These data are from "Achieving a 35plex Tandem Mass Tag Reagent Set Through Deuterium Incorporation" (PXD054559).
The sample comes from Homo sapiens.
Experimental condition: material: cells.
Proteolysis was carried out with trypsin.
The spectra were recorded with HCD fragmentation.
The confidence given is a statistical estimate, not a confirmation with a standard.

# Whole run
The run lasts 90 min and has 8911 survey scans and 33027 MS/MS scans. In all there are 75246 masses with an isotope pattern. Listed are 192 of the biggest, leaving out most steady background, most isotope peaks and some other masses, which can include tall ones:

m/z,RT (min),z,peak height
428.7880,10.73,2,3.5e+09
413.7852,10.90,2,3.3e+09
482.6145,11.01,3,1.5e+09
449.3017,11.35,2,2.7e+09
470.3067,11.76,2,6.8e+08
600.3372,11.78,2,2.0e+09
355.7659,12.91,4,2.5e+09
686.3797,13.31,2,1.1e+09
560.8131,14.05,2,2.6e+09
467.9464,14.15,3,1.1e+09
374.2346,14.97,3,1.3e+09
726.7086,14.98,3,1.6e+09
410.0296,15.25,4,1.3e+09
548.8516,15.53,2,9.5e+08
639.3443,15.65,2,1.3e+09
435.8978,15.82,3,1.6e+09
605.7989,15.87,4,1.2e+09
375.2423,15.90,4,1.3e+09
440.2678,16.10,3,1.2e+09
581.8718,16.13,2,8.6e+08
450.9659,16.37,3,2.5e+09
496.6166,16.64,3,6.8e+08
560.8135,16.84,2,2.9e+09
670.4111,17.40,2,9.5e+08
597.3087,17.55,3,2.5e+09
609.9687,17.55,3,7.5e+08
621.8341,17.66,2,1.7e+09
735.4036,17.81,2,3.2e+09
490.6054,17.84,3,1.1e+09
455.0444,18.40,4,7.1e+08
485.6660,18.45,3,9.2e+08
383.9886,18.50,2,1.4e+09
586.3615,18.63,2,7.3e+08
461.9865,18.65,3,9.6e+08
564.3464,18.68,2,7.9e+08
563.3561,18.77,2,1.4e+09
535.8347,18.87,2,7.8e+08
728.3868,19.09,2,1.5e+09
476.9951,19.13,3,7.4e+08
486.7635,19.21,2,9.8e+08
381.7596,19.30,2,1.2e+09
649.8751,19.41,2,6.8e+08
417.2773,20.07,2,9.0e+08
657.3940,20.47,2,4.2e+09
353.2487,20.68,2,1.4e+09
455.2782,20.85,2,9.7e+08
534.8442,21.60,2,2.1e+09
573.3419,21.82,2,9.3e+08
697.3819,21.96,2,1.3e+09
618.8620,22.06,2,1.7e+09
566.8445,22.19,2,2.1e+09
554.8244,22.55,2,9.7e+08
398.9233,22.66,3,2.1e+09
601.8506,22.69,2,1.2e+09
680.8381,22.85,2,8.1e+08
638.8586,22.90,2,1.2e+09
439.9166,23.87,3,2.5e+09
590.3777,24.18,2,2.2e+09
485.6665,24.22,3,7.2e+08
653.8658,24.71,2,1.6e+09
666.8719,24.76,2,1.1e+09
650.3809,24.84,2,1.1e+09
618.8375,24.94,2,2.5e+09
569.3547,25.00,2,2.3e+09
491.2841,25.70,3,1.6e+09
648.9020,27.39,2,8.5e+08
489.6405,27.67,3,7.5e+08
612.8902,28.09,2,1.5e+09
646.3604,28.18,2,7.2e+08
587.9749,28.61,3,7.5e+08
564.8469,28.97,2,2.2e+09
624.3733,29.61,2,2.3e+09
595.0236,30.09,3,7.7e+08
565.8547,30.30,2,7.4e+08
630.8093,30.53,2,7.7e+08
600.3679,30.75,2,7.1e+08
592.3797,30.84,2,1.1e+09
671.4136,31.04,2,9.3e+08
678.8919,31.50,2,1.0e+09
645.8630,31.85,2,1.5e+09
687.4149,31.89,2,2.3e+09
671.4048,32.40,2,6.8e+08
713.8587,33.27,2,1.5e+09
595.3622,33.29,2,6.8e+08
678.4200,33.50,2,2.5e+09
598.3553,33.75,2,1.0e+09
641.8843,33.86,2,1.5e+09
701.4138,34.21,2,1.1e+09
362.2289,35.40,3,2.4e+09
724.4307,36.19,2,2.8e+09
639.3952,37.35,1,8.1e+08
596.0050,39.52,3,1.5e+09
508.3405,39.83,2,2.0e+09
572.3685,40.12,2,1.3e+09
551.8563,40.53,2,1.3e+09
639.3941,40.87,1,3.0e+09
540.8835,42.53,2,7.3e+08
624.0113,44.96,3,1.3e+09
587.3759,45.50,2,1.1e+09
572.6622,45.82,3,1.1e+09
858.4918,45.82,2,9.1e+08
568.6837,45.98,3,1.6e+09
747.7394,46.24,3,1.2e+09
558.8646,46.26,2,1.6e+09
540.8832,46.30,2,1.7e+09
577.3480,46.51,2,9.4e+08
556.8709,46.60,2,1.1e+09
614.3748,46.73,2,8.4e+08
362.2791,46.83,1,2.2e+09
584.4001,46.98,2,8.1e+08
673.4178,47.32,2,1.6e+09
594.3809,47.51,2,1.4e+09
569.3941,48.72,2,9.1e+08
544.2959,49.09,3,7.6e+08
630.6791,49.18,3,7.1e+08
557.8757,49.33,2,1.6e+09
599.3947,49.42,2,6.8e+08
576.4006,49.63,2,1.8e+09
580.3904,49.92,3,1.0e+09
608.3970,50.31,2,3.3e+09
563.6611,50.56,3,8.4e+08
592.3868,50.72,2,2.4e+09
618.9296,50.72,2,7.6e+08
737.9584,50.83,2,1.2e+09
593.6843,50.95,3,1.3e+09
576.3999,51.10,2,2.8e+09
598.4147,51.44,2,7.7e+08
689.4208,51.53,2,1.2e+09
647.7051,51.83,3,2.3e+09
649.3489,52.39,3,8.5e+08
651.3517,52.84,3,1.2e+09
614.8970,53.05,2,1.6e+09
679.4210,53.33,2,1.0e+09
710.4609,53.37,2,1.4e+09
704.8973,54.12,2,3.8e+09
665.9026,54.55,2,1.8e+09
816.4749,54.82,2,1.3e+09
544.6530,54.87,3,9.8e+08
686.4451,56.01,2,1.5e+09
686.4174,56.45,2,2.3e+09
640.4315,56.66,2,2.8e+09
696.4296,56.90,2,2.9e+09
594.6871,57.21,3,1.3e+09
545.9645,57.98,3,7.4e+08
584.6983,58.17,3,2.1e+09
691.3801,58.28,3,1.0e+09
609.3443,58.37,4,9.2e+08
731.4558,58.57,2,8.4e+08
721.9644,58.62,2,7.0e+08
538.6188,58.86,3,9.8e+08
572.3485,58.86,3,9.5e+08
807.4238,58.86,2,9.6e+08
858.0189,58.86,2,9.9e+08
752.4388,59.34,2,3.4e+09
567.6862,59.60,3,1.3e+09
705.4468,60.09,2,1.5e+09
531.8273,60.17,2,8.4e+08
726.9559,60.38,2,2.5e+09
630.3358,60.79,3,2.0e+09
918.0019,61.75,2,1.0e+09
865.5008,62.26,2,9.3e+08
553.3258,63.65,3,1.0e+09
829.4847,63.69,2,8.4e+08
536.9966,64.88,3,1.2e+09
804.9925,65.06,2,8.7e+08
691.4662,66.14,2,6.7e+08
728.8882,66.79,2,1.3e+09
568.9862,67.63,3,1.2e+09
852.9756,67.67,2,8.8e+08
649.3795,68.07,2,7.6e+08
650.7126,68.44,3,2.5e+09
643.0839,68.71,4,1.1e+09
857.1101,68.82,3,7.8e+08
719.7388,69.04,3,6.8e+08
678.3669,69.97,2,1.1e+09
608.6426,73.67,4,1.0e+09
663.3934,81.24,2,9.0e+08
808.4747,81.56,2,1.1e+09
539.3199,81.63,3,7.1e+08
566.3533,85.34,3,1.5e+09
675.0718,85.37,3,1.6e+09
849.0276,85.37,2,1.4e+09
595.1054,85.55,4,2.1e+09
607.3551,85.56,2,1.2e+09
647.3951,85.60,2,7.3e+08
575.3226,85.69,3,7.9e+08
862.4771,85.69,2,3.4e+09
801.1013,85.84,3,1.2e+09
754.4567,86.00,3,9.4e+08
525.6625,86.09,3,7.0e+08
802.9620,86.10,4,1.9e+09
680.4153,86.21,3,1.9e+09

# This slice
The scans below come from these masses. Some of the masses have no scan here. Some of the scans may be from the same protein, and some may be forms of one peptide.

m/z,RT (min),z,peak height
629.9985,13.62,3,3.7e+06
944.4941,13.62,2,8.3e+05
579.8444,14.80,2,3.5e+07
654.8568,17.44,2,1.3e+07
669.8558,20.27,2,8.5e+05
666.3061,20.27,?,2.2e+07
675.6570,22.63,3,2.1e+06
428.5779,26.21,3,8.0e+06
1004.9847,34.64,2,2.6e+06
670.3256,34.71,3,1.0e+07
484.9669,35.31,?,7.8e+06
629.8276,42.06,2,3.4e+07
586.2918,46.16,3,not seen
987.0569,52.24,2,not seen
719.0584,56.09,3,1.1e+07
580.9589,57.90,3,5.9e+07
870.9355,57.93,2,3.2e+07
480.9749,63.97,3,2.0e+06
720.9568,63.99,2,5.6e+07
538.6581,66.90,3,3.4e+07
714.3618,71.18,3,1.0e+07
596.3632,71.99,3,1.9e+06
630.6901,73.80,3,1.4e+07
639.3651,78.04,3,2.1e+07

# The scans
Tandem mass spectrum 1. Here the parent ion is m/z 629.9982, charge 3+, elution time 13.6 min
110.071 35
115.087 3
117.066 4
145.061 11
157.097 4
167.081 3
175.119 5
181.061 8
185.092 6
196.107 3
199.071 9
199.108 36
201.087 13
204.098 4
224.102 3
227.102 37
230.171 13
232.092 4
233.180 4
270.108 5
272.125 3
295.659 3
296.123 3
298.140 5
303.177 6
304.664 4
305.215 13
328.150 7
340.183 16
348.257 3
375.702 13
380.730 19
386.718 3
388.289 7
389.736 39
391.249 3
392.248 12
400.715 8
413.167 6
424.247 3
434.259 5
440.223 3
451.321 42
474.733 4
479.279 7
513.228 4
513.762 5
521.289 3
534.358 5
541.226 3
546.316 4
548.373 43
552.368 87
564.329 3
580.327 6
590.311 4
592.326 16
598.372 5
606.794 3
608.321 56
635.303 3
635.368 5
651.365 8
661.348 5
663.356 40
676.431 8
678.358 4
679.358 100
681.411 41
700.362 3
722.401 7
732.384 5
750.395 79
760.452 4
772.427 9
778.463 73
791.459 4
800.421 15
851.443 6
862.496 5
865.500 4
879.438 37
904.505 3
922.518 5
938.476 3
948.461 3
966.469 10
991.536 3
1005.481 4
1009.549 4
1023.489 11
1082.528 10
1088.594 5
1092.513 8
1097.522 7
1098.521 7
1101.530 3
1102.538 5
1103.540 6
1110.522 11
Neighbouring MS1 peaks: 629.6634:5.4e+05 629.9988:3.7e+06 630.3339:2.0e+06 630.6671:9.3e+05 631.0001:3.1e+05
Identified fragments:
451.321 y1+ +K(+304.21)
552.368 y2+ +T
681.411 y3+ +E
778.463 y4+ +P
389.736 y4++
865.500 y5+ +S
922.518 y6+ +G
1009.549 y7+ +S
392.248 b1+ +(+304.21)-S
479.279 b2+ +S
608.321 b3+ +E
679.358 b4+ +A
750.395 b5+ +A
879.438 b6+ +E
966.469 b7+ +S
1023.489 b8+ +G
1110.522 b9+ +S
534.358 y2-H2O+
760.452 y4-H2O+
380.730 y4-H2O++
424.247 y5-H2O++
904.505 y6-H2O+
991.536 y7-H2O+
590.311 b3-H2O+
661.348 b4-H2O+
732.384 b5-H2O+
948.461 b7-H2O+
1005.481 b8-H2O+
1092.513 b9-H2O+
580.327 a3+
651.365 a4+
722.401 a5+
851.443 a6+
938.476 a7+
1082.528 a9+
117.066 internal SG-CO
145.061 internal SG
157.097 internal SP-CO
167.081 internal SP-H2O
185.092 internal SP
199.108 internal PE-CO
201.087 internal EA
227.102 internal PE
232.092 internal SGS
272.125 internal EAA
328.150 internal PET
305.215 tag ion
Peptide matches:
1) (+304.21)-SSEAAESGSPETK(+304.21)	99%
Source protein: Small ribosomal subunit protein mS22 (MRPS22, P82650)

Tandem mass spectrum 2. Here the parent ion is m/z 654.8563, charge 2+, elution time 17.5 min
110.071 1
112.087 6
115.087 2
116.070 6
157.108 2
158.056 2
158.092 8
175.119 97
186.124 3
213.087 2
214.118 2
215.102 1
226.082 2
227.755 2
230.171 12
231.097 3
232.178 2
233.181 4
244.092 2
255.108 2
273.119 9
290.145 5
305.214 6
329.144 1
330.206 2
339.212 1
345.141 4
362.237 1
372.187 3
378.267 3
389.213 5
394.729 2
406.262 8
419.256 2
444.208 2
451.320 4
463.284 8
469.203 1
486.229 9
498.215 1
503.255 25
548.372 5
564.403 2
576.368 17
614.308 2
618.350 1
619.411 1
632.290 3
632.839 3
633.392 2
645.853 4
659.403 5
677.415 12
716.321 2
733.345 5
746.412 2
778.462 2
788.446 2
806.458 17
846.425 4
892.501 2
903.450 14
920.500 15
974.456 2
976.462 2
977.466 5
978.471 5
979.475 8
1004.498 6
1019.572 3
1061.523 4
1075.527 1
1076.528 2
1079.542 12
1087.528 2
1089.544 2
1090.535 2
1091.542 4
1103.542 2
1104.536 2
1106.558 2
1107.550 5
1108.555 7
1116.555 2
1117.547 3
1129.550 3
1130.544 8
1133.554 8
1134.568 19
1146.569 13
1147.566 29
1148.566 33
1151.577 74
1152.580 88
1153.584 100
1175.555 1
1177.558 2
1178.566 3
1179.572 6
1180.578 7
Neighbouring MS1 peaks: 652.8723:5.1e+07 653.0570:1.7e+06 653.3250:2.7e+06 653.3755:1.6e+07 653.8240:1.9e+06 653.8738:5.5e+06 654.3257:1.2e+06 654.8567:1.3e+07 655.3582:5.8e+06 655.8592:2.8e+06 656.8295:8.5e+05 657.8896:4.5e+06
Identified fragments:
175.119 y1+ +R
290.145 y2+ +D
389.213 y3+ +V
503.255 y4+ +N
733.345 y6+ +TE
846.425 y7+ +L
903.450 y8+ +G
406.262 b1+ +(+304.21)-T
463.284 b2+ +G
576.368 b3+ +L
677.415 b4+ +T
806.458 b5+ +E
920.500 b6+ +N
1019.572 b7+ +V
157.108 y1-H2O+
158.092 y1-NH3+
273.119 y2-NH3+
372.187 y3-NH3+
486.229 y4-NH3+
716.321 y6-NH3+
659.403 b4-H2O+
788.446 b5-H2O+
378.267 a1+
548.372 a3+
778.462 a5+
892.501 a6+
645.853 prec-H2O++
329.144 internal NVD
345.141 internal TEN
444.208 internal TENV
112.087 Imm-R-NH3
305.214 tag ion
Peptide matches:
1) (+304.21)-TGLTENVDR	99%
Source protein: Zinc finger protein 318 (ZNF318, Q5VUA4)

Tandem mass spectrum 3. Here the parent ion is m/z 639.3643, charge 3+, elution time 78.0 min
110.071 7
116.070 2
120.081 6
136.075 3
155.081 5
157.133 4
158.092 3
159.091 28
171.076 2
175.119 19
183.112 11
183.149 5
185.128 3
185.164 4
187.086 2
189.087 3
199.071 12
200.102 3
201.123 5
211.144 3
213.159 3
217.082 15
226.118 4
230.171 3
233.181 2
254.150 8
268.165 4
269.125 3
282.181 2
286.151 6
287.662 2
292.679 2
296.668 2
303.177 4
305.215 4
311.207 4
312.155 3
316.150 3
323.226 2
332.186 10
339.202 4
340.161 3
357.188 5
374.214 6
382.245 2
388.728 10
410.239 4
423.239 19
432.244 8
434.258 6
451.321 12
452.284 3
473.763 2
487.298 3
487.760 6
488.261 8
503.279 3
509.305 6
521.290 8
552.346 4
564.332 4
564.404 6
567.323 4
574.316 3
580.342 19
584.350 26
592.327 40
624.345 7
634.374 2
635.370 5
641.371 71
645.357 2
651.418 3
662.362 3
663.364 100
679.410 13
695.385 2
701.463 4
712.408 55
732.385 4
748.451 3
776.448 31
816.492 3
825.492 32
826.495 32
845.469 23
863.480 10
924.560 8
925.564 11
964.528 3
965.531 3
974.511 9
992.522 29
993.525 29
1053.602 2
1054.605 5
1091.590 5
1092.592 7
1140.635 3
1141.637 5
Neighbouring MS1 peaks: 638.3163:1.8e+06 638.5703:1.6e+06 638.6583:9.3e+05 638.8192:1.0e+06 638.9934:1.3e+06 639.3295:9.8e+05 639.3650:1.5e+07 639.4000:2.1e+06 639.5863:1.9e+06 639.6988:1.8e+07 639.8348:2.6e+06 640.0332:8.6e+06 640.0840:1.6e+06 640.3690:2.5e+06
Identified fragments:
175.119 y1+ +R
303.177 y2+ +Q
374.214 y3+ +A
487.298 y4+ +L
584.350 y5+ +P
292.679 y5++
641.371 y6+ +G
712.408 y7+ +A
825.492 y8+ +L
924.560 y9+ +V
1053.602 y10+ +E
1140.635 y11+ +S
434.258 b1+ +(+304.21)-E
521.290 b2+ +S
592.327 b3+ +A
663.364 b4+ +A
776.448 b5+ +L
863.480 b6+ +S
992.522 b7+ +E
1091.590 b8+ +V
158.092 y1-NH3+
286.151 y2-NH3+
357.188 y3-NH3+
567.323 y5-NH3+
624.345 y6-NH3+
695.385 y7-NH3+
503.279 b2-H2O+
574.316 b3-H2O+
645.357 b4-H2O+
845.469 b6-H2O+
974.511 b7-H2O+
564.332 a3+
635.370 a4+
748.451 a5+
964.528 a7+
155.081 internal GP
157.133 internal AL-CO
183.112 internal LS-H2O
183.149 internal PL-CO
185.128 internal AL
185.164 internal VL-CO
189.087 internal SE-CO
199.071 internal SE-H2O
200.102 internal AQ
201.123 internal LS
211.144 internal PL
213.159 internal VL
217.082 internal SE
226.118 internal AGP
268.165 internal GPL
282.181 internal PLA
316.150 internal SEV
339.202 internal LAGP
410.239 internal PLAQ
305.215 tag ion
826.495 y8+ isotope
965.531 a7+ isotope
993.525 b7+ isotope
1092.592 b8+ isotope
Peptide matches:
1) (+304.21)-ESAALSEVLAGPLAQR	99%
Source protein: Rho GTPase-activating protein 4 (ARHGAP4, P98171)

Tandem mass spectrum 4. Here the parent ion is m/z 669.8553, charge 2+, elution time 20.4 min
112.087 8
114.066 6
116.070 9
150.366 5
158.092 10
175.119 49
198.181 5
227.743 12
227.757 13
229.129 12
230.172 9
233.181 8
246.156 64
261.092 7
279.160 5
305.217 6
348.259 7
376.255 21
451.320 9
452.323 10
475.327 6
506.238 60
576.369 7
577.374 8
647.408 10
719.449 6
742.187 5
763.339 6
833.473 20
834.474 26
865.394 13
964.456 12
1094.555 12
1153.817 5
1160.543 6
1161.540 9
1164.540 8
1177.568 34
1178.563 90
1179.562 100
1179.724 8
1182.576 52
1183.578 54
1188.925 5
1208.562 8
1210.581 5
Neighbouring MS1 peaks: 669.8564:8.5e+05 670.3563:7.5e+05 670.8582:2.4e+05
Identified fragments:
175.119 y1+ +R
246.156 y2+ +A
506.238 y4+ +ME
763.339 y7+ +AAD
376.255 b1+ +(+304.21)-A
475.327 b2+ +V
576.369 b3+ +T
647.408 b4+ +A
833.473 b6+ +AD
158.092 y1-NH3+
229.129 y2-NH3+
348.259 a1+
112.087 Imm-R-NH3
305.217 tag ion
Peptide matches:
1) (+304.21)-AVTAADMEAR	99%
Source protein: Calpain-5 (CAPN5, O15484)

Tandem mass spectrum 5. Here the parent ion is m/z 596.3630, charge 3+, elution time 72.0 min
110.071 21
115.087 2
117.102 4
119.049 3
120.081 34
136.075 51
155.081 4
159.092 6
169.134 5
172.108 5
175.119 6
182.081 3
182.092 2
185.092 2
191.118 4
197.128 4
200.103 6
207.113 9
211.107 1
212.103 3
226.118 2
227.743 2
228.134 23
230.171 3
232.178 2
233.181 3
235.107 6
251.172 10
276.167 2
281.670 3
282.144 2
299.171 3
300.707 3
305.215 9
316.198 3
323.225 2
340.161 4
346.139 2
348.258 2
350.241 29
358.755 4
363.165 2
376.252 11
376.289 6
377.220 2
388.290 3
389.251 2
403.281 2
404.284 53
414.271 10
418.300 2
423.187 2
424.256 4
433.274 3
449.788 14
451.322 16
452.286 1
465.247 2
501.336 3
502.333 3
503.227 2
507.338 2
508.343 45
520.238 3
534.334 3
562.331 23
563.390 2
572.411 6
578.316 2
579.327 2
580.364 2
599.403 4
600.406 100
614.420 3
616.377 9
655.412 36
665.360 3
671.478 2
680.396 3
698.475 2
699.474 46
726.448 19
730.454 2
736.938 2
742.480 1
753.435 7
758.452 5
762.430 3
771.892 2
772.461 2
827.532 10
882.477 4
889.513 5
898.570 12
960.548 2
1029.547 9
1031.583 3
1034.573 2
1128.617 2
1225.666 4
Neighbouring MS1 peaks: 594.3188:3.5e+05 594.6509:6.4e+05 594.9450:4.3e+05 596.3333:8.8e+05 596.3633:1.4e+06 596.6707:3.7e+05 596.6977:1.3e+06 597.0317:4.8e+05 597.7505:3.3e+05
Identified fragments:
451.322 y1+ +K(+304.21)
508.343 y2+ +G
655.412 y3+ +F
726.448 y4+ +A
889.513 y5+ +Y
960.548 y6+ +A
404.284 b1+ +(+304.21)-V
501.336 b2+ +P
600.406 b3+ +V
699.474 b4+ +V
827.532 b5+ +Q
898.570 b6+ +A
376.289 a1+
572.411 a3+
671.478 a4+
169.134 internal PV-CO
172.108 internal QA-CO
197.128 internal PV
200.103 internal QA
207.113 internal AY-CO
228.134 internal VQ
235.107 internal AY
299.171 internal VQA
363.165 internal QAY
424.256 internal PVVQ
120.081 Imm-F
136.075 Imm-Y
305.215 tag ion
Peptide matches:
1) (+304.21)-VPVVQAYAFGK(+304.21)	99%
Source protein: 5'-nucleotidase (NT5E, P21589)

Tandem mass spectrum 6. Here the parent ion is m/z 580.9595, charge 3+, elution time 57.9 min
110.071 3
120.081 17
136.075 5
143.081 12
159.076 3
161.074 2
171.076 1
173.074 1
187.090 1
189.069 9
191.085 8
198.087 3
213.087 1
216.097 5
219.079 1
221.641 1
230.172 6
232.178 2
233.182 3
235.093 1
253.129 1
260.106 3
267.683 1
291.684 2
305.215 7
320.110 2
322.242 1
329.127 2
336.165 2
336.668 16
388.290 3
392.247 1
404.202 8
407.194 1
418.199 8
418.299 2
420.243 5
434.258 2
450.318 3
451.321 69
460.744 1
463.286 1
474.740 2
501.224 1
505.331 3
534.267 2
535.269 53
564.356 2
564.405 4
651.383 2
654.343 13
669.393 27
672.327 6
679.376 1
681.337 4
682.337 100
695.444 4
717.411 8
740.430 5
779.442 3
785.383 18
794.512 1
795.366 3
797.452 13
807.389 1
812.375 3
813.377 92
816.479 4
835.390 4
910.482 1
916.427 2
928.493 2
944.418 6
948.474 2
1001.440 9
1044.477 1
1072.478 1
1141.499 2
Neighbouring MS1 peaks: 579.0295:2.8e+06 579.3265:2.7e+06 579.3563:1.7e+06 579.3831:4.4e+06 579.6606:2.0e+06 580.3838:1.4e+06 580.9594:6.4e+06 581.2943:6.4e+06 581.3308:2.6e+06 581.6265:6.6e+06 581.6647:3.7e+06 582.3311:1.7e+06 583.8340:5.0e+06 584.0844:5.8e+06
Identified fragments:
451.321 y1+ +K(+304.21)
291.684 y2++ +M
669.393 y3+ +S
740.430 y4+ +A
797.452 y5+ +G
928.493 y6+ +M
420.243 b1+ +(+304.21)-D
535.269 b2+ +D
682.337 b3+ +F
813.377 b4+ +M
944.418 b5+ +M
1001.440 b6+ +G
1072.478 b7+ +A
651.383 y3-H2O+
779.442 y5-H2O+
910.482 y6-H2O+
795.366 b4-H2O+
1141.499 b8-H2O+
392.247 a1+
654.343 a3+
785.383 a4+
916.427 a5+
1044.477 a7+
159.076 internal AS
161.074 internal MG-CO
189.069 internal MG
191.085 internal SM-CO
198.087 internal GAS-H2O
216.097 internal GAS
219.079 internal SM
260.106 internal MGA
320.110 internal MMG
120.081 Imm-F
305.215 tag ion
Peptide matches:
1) (+304.21)-DDFMMGASMK(+304.21)	99%
Source protein: RRP15-like protein (RRP15, Q9Y3B9)

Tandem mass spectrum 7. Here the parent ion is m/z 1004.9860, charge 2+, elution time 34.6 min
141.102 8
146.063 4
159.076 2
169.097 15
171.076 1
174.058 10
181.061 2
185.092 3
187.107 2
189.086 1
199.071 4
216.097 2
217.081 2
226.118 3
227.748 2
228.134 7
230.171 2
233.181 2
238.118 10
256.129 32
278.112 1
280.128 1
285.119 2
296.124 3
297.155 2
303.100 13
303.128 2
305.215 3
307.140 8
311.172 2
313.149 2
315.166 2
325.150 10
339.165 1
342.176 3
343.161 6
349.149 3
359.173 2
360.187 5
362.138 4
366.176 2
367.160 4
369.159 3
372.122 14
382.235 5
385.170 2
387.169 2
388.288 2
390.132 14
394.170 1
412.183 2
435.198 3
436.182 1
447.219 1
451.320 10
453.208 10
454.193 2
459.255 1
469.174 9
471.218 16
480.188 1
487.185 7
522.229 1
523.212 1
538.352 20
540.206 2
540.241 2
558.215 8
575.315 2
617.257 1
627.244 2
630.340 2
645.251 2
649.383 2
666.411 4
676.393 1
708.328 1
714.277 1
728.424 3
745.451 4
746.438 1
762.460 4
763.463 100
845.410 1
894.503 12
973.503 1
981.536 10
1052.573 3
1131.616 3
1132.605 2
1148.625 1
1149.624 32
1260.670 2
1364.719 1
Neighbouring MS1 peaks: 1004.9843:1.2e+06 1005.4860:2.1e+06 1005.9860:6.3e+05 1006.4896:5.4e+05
Identified fragments:
451.320 y1+ +K(+304.21)
538.352 y2+ +S
666.411 y3+ +Q
763.463 y4+ +P
894.503 y5+ +M
981.536 y6+ +S
1052.573 y7+ +A
1149.624 y8+ +P
575.315 y8++
1364.719 y10+ +SQ
174.058 b1+ +(+42.01)-M
303.100 b2+ +E
390.132 b3+ +S
487.185 b4+ +P
645.251 b6+ +AS
649.383 y3-NH3+
745.451 y4-H2O+
746.438 y4-NH3+
1131.616 y8-H2O+
1132.605 y8-NH3+
630.340 y9-H2O++
372.122 b3-H2O+
469.174 b4-H2O+
540.206 b5-H2O+
627.244 b6-H2O+
714.277 b7-H2O+
146.063 a1+
362.138 a3+
617.257 a6+
141.102 internal PA-CO
159.076 internal AS
169.097 internal PA
185.092 internal SP
189.086 internal ES-CO
199.071 internal ES-H2O
216.097 internal SQ
217.081 internal ES
226.118 internal QP
238.118 internal SPA-H2O
256.129 internal SPA
285.119 internal SSQ-H2O
297.155 internal QPA
303.128 internal SSQ
313.149 internal SQP
343.161 internal SPAS
385.170 internal ESPA
387.169 internal PASM
471.218 internal PASSQ
305.215 tag ion
Peptide matches:
1) (+42.01)-MESPASSQPASMPQSK(+304.21)	99%
Source protein: Dual specificity mitogen-activated protein kinase kinase 3 (MAP2K3, P46734)

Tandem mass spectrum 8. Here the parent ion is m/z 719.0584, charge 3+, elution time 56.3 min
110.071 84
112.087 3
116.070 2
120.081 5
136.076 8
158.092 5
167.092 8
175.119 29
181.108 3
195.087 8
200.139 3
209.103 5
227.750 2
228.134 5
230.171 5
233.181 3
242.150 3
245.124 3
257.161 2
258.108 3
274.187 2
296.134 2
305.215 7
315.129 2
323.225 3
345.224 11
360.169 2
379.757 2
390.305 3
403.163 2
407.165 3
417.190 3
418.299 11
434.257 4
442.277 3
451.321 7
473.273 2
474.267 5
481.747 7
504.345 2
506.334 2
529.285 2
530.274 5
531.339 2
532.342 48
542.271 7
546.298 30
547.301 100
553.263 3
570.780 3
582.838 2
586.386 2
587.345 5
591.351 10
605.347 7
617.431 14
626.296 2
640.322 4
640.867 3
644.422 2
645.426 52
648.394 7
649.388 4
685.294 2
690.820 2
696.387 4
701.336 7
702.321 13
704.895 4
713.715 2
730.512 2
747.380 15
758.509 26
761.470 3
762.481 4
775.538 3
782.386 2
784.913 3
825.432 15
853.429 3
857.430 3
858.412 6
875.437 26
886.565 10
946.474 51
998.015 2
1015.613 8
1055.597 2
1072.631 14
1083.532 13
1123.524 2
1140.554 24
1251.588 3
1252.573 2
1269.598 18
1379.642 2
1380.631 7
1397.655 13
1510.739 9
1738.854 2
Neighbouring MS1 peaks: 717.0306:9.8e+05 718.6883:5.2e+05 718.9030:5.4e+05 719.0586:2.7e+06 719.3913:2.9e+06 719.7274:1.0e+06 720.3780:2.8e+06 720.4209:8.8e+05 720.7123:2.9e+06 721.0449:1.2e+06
Identified fragments:
175.119 y1+ +R
274.187 y2+ +V
345.224 y3+ +A
474.267 y4+ +E
587.345 y5+ +L
747.380 y6+ +C(+57.02)
875.437 y7+ +Q
946.474 y8+ +A
1083.532 y9+ +H
542.271 y9++
1140.554 y10+ +G
570.780 y10++
1269.598 y11+ +E
1397.655 y12+ +Q
1510.739 y13+ +L
418.299 b1+ +(+304.21)-L
532.342 b2+ +N
645.426 b3+ +I
758.509 b4+ +L
886.565 b5+ +Q
1015.613 b6+ +E
1072.631 b7+ +G
605.347 b8++ +H
640.867 b9++ +A
704.895 b10++ +Q
784.913 b11++ +C(+57.02)
158.092 y1-NH3+
257.161 y2-NH3+
857.430 y7-H2O+
858.412 y7-NH3+
1123.524 y10-NH3+
1251.588 y11-H2O+
1252.573 y11-NH3+
626.296 y11-H2O++
1379.642 y12-H2O+
1380.631 y12-NH3+
690.820 y12-NH3++
1055.597 b7-NH3+
696.387 b10-NH3++
390.305 a1+
504.345 a2+
617.431 a3+
730.512 a4+
167.092 internal GH-CO
181.108 internal HA-CO
195.087 internal GH
200.139 internal NI-CO
209.103 internal HA
228.134 internal NI
242.150 internal LQ
258.108 internal QE
315.129 internal QEG
403.163 internal C(+57.02)LE
110.071 Imm-H
112.087 Imm-R-NH3
305.215 tag ion
Peptide matches:
1) (+304.21)-LNILQEGHAQC(+57.02)LEAVR	99%
Source protein: Ankyrin repeat domain-containing protein 54 (ANKRD54, Q6NXT1)

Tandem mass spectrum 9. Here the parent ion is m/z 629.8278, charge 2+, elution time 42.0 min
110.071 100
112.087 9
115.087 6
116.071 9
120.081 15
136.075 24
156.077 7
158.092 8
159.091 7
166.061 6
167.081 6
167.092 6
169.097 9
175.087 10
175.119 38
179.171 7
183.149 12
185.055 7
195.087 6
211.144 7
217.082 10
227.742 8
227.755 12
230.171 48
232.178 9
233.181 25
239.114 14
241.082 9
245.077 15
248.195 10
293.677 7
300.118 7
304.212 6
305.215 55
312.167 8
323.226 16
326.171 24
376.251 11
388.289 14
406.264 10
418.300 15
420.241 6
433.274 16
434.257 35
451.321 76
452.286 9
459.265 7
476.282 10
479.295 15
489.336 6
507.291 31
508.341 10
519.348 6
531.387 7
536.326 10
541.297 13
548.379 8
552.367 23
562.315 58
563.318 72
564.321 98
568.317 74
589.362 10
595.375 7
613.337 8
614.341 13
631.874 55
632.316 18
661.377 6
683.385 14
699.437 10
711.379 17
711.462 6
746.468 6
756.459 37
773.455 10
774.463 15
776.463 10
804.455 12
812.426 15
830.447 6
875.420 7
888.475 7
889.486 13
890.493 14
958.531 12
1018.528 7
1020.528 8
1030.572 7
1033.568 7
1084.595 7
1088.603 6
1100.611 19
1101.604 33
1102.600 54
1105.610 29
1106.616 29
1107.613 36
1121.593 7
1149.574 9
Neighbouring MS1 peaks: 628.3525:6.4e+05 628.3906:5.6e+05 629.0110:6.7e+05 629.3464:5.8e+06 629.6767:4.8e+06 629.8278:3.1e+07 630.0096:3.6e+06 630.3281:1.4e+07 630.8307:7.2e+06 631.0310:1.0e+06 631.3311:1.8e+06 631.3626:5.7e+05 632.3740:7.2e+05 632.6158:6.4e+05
Identified fragments: no ion series assigned
Peptide matches: unknown

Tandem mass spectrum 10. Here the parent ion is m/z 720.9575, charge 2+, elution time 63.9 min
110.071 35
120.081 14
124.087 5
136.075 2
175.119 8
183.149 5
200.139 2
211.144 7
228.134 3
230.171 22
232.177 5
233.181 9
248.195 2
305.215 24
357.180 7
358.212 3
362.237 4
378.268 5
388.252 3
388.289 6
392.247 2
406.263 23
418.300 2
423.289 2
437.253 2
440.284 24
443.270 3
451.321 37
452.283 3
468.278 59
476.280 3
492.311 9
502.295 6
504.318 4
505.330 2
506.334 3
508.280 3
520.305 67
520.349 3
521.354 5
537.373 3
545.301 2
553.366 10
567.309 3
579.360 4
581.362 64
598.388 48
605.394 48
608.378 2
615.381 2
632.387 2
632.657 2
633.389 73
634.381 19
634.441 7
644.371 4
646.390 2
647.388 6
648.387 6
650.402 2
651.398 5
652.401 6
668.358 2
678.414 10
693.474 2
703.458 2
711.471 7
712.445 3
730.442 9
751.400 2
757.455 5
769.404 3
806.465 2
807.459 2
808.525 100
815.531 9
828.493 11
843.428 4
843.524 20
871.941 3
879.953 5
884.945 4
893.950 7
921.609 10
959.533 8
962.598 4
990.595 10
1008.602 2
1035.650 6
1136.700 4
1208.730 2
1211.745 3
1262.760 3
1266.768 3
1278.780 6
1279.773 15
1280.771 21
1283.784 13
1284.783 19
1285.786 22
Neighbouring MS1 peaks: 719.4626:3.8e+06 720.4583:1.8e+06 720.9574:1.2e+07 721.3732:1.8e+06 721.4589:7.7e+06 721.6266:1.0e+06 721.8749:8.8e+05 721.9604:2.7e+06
Identified fragments:
451.321 y1+ +K(+304.21)
598.388 y2+ +F
711.471 y3+ +I
808.525 y4+ +P
921.609 y5+ +L
1035.650 y6+ +N
406.263 b1+ +(+304.21)-T
520.305 b2+ +N
633.389 b3+ +L
730.442 b4+ +P
843.524 b5+ +I
990.595 b6+ +F
581.362 y2-NH3+
502.295 b2-H2O+
615.381 b3-H2O+
378.268 a1+
492.311 a2+
605.394 a3+
815.531 a5+
962.598 a6+
712.445 prec-NH3++
183.149 internal LP-CO
200.139 internal NL-CO
211.144 internal LP
228.134 internal NL
358.212 internal PIF
120.081 Imm-F
305.215 tag ion
Peptide matches:
1) (+304.21)-TNLPIFK(+304.21)	99%
Source protein: Sorting nexin-12 (SNX12, Q9UMY4) (or a close relative)

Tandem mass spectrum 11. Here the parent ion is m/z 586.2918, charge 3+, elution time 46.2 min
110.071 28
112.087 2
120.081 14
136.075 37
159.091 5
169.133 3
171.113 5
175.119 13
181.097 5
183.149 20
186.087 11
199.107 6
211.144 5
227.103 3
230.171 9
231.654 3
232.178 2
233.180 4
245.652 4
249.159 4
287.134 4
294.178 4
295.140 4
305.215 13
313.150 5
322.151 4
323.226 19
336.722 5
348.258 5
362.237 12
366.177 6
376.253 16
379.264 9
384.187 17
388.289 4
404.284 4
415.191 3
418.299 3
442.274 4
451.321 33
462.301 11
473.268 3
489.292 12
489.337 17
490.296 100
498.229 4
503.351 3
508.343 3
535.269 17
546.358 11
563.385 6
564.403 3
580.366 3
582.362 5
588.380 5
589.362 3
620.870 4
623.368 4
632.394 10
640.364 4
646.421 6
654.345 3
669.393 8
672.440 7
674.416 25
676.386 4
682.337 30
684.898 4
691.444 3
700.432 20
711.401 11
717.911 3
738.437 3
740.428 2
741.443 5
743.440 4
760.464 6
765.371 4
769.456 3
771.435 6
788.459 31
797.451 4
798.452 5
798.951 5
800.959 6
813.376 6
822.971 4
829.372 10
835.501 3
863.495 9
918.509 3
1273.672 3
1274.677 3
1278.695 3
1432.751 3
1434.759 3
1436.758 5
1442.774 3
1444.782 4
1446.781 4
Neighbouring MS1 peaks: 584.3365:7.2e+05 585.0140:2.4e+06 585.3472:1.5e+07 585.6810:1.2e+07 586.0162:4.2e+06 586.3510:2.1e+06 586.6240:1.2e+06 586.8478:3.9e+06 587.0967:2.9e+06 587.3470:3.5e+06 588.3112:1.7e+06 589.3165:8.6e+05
Compared with scan 6, the neutral mass is about 16.00 Da heavier. Recurring here: scan 6's b2+, b3+, y1+, y3+, y4+ and y5+. Shifted by that mass: that scan's b4+ to 829.372.
Identified fragments:
451.321 y1+ +K(+304.21)
582.362 y2+ +M
669.393 y3+ +S
740.428 y4+ +A
797.451 y5+ +G
535.269 b2+ +(+304.21)-DD
682.337 b3+ +F
829.372 b4+ +M(+15.99)
765.371 b4-CH4SO+
654.345 a3+
120.081 Imm-F
305.215 tag ion
Peptide matches:
1) (+304.21)-DDFM(+15.99)MGASMK(+304.21)	80%
2) (+304.21)-DDFMM(+15.99)GASMK(+304.21)	10%
The peaks do not settle the modification site.
Source protein: RRP15-like protein (RRP15, Q9Y3B9)

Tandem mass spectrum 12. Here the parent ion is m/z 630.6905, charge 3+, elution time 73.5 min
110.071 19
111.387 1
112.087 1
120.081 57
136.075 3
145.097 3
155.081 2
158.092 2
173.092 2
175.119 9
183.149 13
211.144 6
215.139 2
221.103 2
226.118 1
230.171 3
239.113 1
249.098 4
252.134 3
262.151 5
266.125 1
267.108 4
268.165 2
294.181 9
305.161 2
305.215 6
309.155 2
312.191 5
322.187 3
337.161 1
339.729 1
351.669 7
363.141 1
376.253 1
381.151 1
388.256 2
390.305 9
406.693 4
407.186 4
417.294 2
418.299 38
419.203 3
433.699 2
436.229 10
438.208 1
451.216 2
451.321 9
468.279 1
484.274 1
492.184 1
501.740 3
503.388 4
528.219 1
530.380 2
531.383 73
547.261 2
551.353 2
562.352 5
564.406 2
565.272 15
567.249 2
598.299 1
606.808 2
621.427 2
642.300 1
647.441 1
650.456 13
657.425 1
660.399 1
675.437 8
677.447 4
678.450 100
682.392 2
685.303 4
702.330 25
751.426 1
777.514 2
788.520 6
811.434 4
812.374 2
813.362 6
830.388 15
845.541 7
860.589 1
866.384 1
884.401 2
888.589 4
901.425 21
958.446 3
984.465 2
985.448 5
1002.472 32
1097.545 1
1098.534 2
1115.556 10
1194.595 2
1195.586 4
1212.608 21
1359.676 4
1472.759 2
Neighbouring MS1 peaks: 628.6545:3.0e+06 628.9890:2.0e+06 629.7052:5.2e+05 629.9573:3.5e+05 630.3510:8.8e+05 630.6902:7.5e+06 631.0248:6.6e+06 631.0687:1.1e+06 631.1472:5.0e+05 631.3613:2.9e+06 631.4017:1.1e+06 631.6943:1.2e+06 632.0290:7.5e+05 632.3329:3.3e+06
Identified fragments:
175.119 y1+ +R
322.187 y2+ +F
436.229 y3+ +N
565.272 y4+ +E
702.330 y5+ +H
351.669 y5++
830.388 y6+ +Q
901.425 y7+ +A
451.216 y7++
1002.472 y8+ +T
501.740 y8++
1115.556 y9+ +L
1212.608 y10+ +P
606.808 y10++
1359.676 y11+ +F
1472.759 y12+ +L
418.299 b1+ +(+304.21)-L
531.383 b2+ +L
678.450 b3+ +F
888.589 b5+ +PL
158.092 y1-NH3+
305.161 y2-NH3+
419.203 y3-NH3+
547.261 y4-H2O+
685.303 y5-NH3+
812.374 y6-H2O+
813.362 y6-NH3+
406.693 y6-H2O++
407.186 y6-NH3++
884.401 y7-NH3+
984.465 y8-H2O+
985.448 y8-NH3+
1097.545 y9-H2O+
1098.534 y9-NH3+
1194.595 y10-H2O+
1195.586 y10-NH3+
598.299 y10-NH3++
390.305 a1+
503.388 a2+
650.456 a3+
860.589 a5+
145.097 internal TA-CO
155.081 internal TA-H2O
173.092 internal TA
183.149 internal PL-CO
211.144 internal PL
215.139 internal LT
239.113 internal HE-CO
249.098 internal HE-H2O
266.125 internal QH
267.108 internal HE
294.181 internal PLT-H2O
312.191 internal PLT
337.161 internal AQH
363.141 internal HEN-H2O
381.151 internal HEN
438.208 internal TAQH
528.219 internal HENF
110.071 Imm-H
112.087 Imm-R-NH3
120.081 Imm-F
305.215 tag ion
Peptide matches:
1) (+304.21)-LLFPLTAQHENFR	99%
Source protein: Ubiquitin carboxyl-terminal hydrolase isozyme L1 (UCHL1, P09936)

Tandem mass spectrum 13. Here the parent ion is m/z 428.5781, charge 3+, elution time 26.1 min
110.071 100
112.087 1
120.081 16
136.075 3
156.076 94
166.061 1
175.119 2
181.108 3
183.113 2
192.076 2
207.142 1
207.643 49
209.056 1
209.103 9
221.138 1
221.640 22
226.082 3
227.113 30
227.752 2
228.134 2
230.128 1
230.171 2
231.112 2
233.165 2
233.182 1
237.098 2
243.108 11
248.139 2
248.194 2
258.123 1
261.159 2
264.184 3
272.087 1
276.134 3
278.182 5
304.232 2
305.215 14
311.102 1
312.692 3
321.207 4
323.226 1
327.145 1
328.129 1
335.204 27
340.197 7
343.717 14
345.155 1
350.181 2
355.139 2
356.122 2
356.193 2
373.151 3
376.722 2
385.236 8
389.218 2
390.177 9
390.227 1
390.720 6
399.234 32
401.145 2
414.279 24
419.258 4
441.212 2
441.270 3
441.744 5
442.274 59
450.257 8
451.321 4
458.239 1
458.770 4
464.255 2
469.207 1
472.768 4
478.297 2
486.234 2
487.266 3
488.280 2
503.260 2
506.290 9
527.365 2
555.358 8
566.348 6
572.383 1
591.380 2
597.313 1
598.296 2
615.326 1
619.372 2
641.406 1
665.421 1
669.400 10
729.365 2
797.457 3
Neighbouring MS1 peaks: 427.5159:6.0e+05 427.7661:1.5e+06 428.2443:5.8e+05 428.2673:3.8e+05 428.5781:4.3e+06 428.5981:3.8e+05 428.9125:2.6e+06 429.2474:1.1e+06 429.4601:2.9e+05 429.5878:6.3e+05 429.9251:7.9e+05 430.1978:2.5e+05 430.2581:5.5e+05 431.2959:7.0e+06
Identified fragments:
156.076 y1+ +H
227.113 y2+ +A
340.197 y3+ +I
487.266 y4+ +F
615.326 y5+ +Q
729.365 y6+ +N
442.274 b1+ +(+304.21)-H
221.640 b1++
555.358 b2+ +L
278.182 b2++
669.400 b3+ +N
335.204 b3++
797.457 b4+ +Q
399.234 b4++
472.768 b5++ +F
209.103 y2-H2O+
598.296 y5-NH3+
390.227 b4-H2O++
390.720 b4-NH3++
464.255 b5-NH3++
414.279 a1+
527.365 a2+
641.406 a3+
228.134 internal LN
233.165 internal FI-CO
243.108 internal NQ
248.139 internal QF-CO
261.159 internal FI
276.134 internal QF
356.193 internal LNQ
389.218 internal QFI
390.177 internal NQF
503.260 internal LNQF
110.071 Imm-H
120.081 Imm-F
305.215 tag ion
Peptide matches:
1) (+304.21)-HLNQFIAH	99%
Source protein: Trafficking protein particle complex subunit 2 (TRAPPC2, P0DI81)

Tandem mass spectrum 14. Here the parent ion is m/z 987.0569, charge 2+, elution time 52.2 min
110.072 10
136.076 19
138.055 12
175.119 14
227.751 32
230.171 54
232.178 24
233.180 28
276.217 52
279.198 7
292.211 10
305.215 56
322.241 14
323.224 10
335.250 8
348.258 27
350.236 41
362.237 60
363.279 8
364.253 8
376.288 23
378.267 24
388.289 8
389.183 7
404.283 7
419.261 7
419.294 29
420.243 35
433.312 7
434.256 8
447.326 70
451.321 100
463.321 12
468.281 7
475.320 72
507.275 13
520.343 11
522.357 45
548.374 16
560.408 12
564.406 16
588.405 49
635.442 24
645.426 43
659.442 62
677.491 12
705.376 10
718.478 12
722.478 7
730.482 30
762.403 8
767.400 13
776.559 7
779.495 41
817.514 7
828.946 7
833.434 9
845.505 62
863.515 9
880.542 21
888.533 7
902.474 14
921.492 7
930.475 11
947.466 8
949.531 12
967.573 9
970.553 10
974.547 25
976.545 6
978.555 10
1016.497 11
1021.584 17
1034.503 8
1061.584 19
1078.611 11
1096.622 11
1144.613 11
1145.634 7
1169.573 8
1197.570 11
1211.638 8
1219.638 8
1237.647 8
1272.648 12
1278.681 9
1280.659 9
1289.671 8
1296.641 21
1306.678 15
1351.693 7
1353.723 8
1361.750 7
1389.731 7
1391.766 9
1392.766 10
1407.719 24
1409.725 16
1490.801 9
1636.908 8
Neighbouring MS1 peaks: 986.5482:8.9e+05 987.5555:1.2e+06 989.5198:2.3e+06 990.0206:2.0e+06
Identified fragments:
451.321 y1+ +K(+304.21)
564.406 y2+ +I
677.491 y3+ +I
776.559 y4+ +V
420.243 b1+ +(+304.21)-D
507.275 b2+ +S
705.376 b4+ +PT
762.403 b5+ +G
833.434 b6+ +A
1034.503 b8+ +NS
1197.570 b9+ +Y
1296.641 b10+ +V
1409.725 b11+ +I
433.312 y1-H2O+
1016.497 b8-H2O+
1169.573 a9+
978.555 prec-NH3++
136.076 Imm-Y
305.215 tag ion
Peptide matches:
1) (+304.21)-DSPTGANSYVIIK(+304.21)	90%
Source protein: Calpain-5 (CAPN5, O15484)

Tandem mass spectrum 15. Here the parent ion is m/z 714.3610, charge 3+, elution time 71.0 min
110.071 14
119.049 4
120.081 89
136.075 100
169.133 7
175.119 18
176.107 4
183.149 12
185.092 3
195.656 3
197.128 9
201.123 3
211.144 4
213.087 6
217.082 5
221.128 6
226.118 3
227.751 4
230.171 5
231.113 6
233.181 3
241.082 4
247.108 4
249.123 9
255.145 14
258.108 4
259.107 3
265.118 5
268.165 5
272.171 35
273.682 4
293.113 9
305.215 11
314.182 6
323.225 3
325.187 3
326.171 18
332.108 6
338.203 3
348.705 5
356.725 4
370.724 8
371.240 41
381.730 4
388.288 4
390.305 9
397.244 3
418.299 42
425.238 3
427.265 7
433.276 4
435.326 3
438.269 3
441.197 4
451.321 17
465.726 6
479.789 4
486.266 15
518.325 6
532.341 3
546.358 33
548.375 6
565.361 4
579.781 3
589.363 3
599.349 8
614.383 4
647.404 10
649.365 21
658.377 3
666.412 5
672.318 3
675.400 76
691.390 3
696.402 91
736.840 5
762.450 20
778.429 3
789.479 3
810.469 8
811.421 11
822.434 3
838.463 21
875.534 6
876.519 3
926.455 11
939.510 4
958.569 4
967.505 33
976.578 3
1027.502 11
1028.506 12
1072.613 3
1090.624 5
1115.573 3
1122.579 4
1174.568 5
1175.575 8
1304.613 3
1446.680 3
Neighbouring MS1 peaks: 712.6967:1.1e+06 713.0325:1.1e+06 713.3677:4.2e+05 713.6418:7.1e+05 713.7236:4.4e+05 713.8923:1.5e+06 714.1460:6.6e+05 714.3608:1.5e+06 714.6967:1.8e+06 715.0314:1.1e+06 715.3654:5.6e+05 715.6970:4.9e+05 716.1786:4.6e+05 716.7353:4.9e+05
Identified fragments:
175.119 y1+ +R
272.171 y2+ +P
371.240 y3+ +V
486.266 y4+ +D
599.349 y5+ +I
696.402 y6+ +P
348.705 y6++
811.421 y7+ +D
926.455 y8+ +D
1027.502 y9+ +T
1174.568 y10+ +F
418.299 b1+ +(+304.21)-I
546.358 b2+ +Q
675.400 b3+ +E
838.463 b4+ +Y
967.505 b5+ +E
255.145 y2-NH3+
658.377 b3-NH3+
390.305 a1+
647.404 a3+
810.469 a4+
939.510 a5+
169.133 internal VP-CO
183.149 internal PI-CO
185.092 internal DP-CO
197.128 internal VP
211.144 internal PI
213.087 internal DP
217.082 internal TD
221.128 internal FT-CO
231.113 internal FT-H2O
249.123 internal FT
258.108 internal QE
265.118 internal EY-CO
293.113 internal EY
326.171 internal DPI
332.108 internal TDD
425.238 internal PIDV
441.197 internal DDPI
120.081 Imm-F
136.075 Imm-Y
305.215 tag ion
1028.506 y9+ isotope
Peptide matches:
1) (+304.21)-IQEYEFTDDPIDVPR	99%
Source protein: Transcriptional adapter 3 (TADA3, O75528)

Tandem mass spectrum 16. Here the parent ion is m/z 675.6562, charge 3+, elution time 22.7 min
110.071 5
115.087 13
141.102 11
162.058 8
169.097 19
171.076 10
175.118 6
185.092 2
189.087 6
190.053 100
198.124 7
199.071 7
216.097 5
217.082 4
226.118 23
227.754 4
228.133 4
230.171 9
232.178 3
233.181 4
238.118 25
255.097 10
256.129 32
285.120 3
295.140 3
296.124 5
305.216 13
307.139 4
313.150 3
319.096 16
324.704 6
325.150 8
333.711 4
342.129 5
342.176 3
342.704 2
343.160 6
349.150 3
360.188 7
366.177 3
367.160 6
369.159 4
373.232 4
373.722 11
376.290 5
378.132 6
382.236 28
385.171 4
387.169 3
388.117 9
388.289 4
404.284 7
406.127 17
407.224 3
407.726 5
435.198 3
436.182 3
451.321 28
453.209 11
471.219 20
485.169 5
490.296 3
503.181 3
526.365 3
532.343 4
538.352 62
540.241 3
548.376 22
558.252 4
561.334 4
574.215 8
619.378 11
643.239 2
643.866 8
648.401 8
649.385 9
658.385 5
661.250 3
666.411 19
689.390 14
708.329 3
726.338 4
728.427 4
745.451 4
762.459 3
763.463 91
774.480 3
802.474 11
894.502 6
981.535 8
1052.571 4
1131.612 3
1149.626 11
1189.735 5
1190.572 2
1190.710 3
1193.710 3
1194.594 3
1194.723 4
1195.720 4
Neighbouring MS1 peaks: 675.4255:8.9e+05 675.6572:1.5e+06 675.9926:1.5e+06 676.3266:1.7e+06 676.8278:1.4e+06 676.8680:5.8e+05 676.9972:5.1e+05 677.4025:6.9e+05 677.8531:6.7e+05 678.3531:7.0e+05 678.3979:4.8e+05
Compared with scan 7, the neutral mass is about 15.99 Da heavier. The peaks in common include that scan's y1+, y2+, y3+, y4+, y5+, y6+, y7+ and y8+. Moved by the same mass: that scan's b1+ to 190.053, b2+ to 319.096, b3+ to 406.127, b4+ to 503.181, b6+ to 661.250.
Identified fragments:
451.321 y1+ +K(+304.21)
538.352 y2+ +S
666.411 y3+ +Q
333.711 y3++
763.463 y4+ +P
382.236 y4++
894.502 y5+ +M
981.535 y6+ +S
1052.571 y7+ +A
1149.626 y8+ +P
190.053 b1+ +(+42.01)-M(+15.99)
319.096 b2+ +E
406.127 b3+ +S
503.181 b4+ +P
574.215 b5+ +A
661.250 b6+ +S
648.401 y3-H2O+
649.385 y3-NH3+
324.704 y3-H2O++
745.451 y4-H2O+
373.232 y4-H2O++
373.722 y4-NH3++
1131.612 y8-H2O+
255.097 b2-CH4SO+
342.129 b3-CH4SO+
388.117 b3-H2O+
485.169 b4-H2O+
643.239 b6-H2O+
162.058 a1+
378.132 a3+
141.102 internal PA-CO
169.097 internal PA
185.092 internal SP
189.087 internal ES-CO
198.124 internal QP-CO
199.071 internal ES-H2O
216.097 internal SQ
217.082 internal ES
226.118 internal QP
238.118 internal SPA-H2O
256.129 internal SPA
295.140 internal SQP-H2O
313.150 internal SQP
343.160 internal SPAS
385.171 internal ESPA
387.169 internal PASM
471.219 internal PASSQ
305.216 tag ion
Peptide matches:
1) (+42.01)-M(+15.99)ESPASSQPASMPQSK(+304.21)	99%
Source protein: Dual specificity mitogen-activated protein kinase kinase 3 (MAP2K3, P46734)

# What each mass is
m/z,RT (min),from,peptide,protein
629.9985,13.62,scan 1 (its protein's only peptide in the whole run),(+304.21)-SSEAAESGSPETK(+304.21),MRPS22 (rests on one peptide)
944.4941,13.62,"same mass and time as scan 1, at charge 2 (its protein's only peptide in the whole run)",(+304.21)-SSEAAESGSPETK(+304.21),MRPS22 (rests on one peptide)
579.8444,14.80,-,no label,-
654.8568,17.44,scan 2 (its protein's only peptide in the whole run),(+304.21)-TGLTENVDR,ZNF318 (rests on one peptide)
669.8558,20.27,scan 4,(+304.21)-AVTAADMEAR,CAPN5
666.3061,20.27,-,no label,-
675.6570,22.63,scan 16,(+42.01)-M(+15.99)ESPASSQPASMPQSK(+304.21),MAP2K3
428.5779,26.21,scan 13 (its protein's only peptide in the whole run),(+304.21)-HLNQFIAH,TRAPPC2 (rests on one peptide)
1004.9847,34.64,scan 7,(+42.01)-MESPASSQPASMPQSK(+304.21),MAP2K3
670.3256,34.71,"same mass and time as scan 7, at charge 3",(+42.01)-MESPASSQPASMPQSK(+304.21),MAP2K3
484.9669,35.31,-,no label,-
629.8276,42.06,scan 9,no label,-
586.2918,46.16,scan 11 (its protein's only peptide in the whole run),(+304.21)-DDFM(+15.99)MGASMK(+304.21) (site uncertain),RRP15 (rests on one peptide)
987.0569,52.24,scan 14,(+304.21)-DSPTGANSYVIIK(+304.21),CAPN5
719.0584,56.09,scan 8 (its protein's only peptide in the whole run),(+304.21)-LNILQEGHAQC(+57.02)LEAVR,ANKRD54 (rests on one peptide)
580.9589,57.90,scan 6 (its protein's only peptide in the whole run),(+304.21)-DDFMMGASMK(+304.21),RRP15 (rests on one peptide)
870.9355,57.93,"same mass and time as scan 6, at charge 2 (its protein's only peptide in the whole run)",(+304.21)-DDFMMGASMK(+304.21),RRP15 (rests on one peptide)
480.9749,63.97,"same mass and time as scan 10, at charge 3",(+304.21)-TNLPIFK(+304.21),SNX12 (or a close relative)
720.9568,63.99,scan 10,(+304.21)-TNLPIFK(+304.21),SNX12 (or a close relative)
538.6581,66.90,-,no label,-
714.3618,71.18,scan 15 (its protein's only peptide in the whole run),(+304.21)-IQEYEFTDDPIDVPR,TADA3 (rests on one peptide)
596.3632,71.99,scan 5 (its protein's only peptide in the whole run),(+304.21)-VPVVQAYAFGK(+304.21),NT5E (rests on one peptide)
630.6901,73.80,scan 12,(+304.21)-LLFPLTAQHENFR,UCHL1
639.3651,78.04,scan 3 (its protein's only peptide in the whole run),(+304.21)-ESAALSEVLAGPLAQR,ARHGAP4 (rests on one peptide)

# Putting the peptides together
- Scans 4 and 14: 2 peptides of Calpain-5 (CAPN5, O15484). These scans cover residues 234-243 and 531-543 of its 640 residues.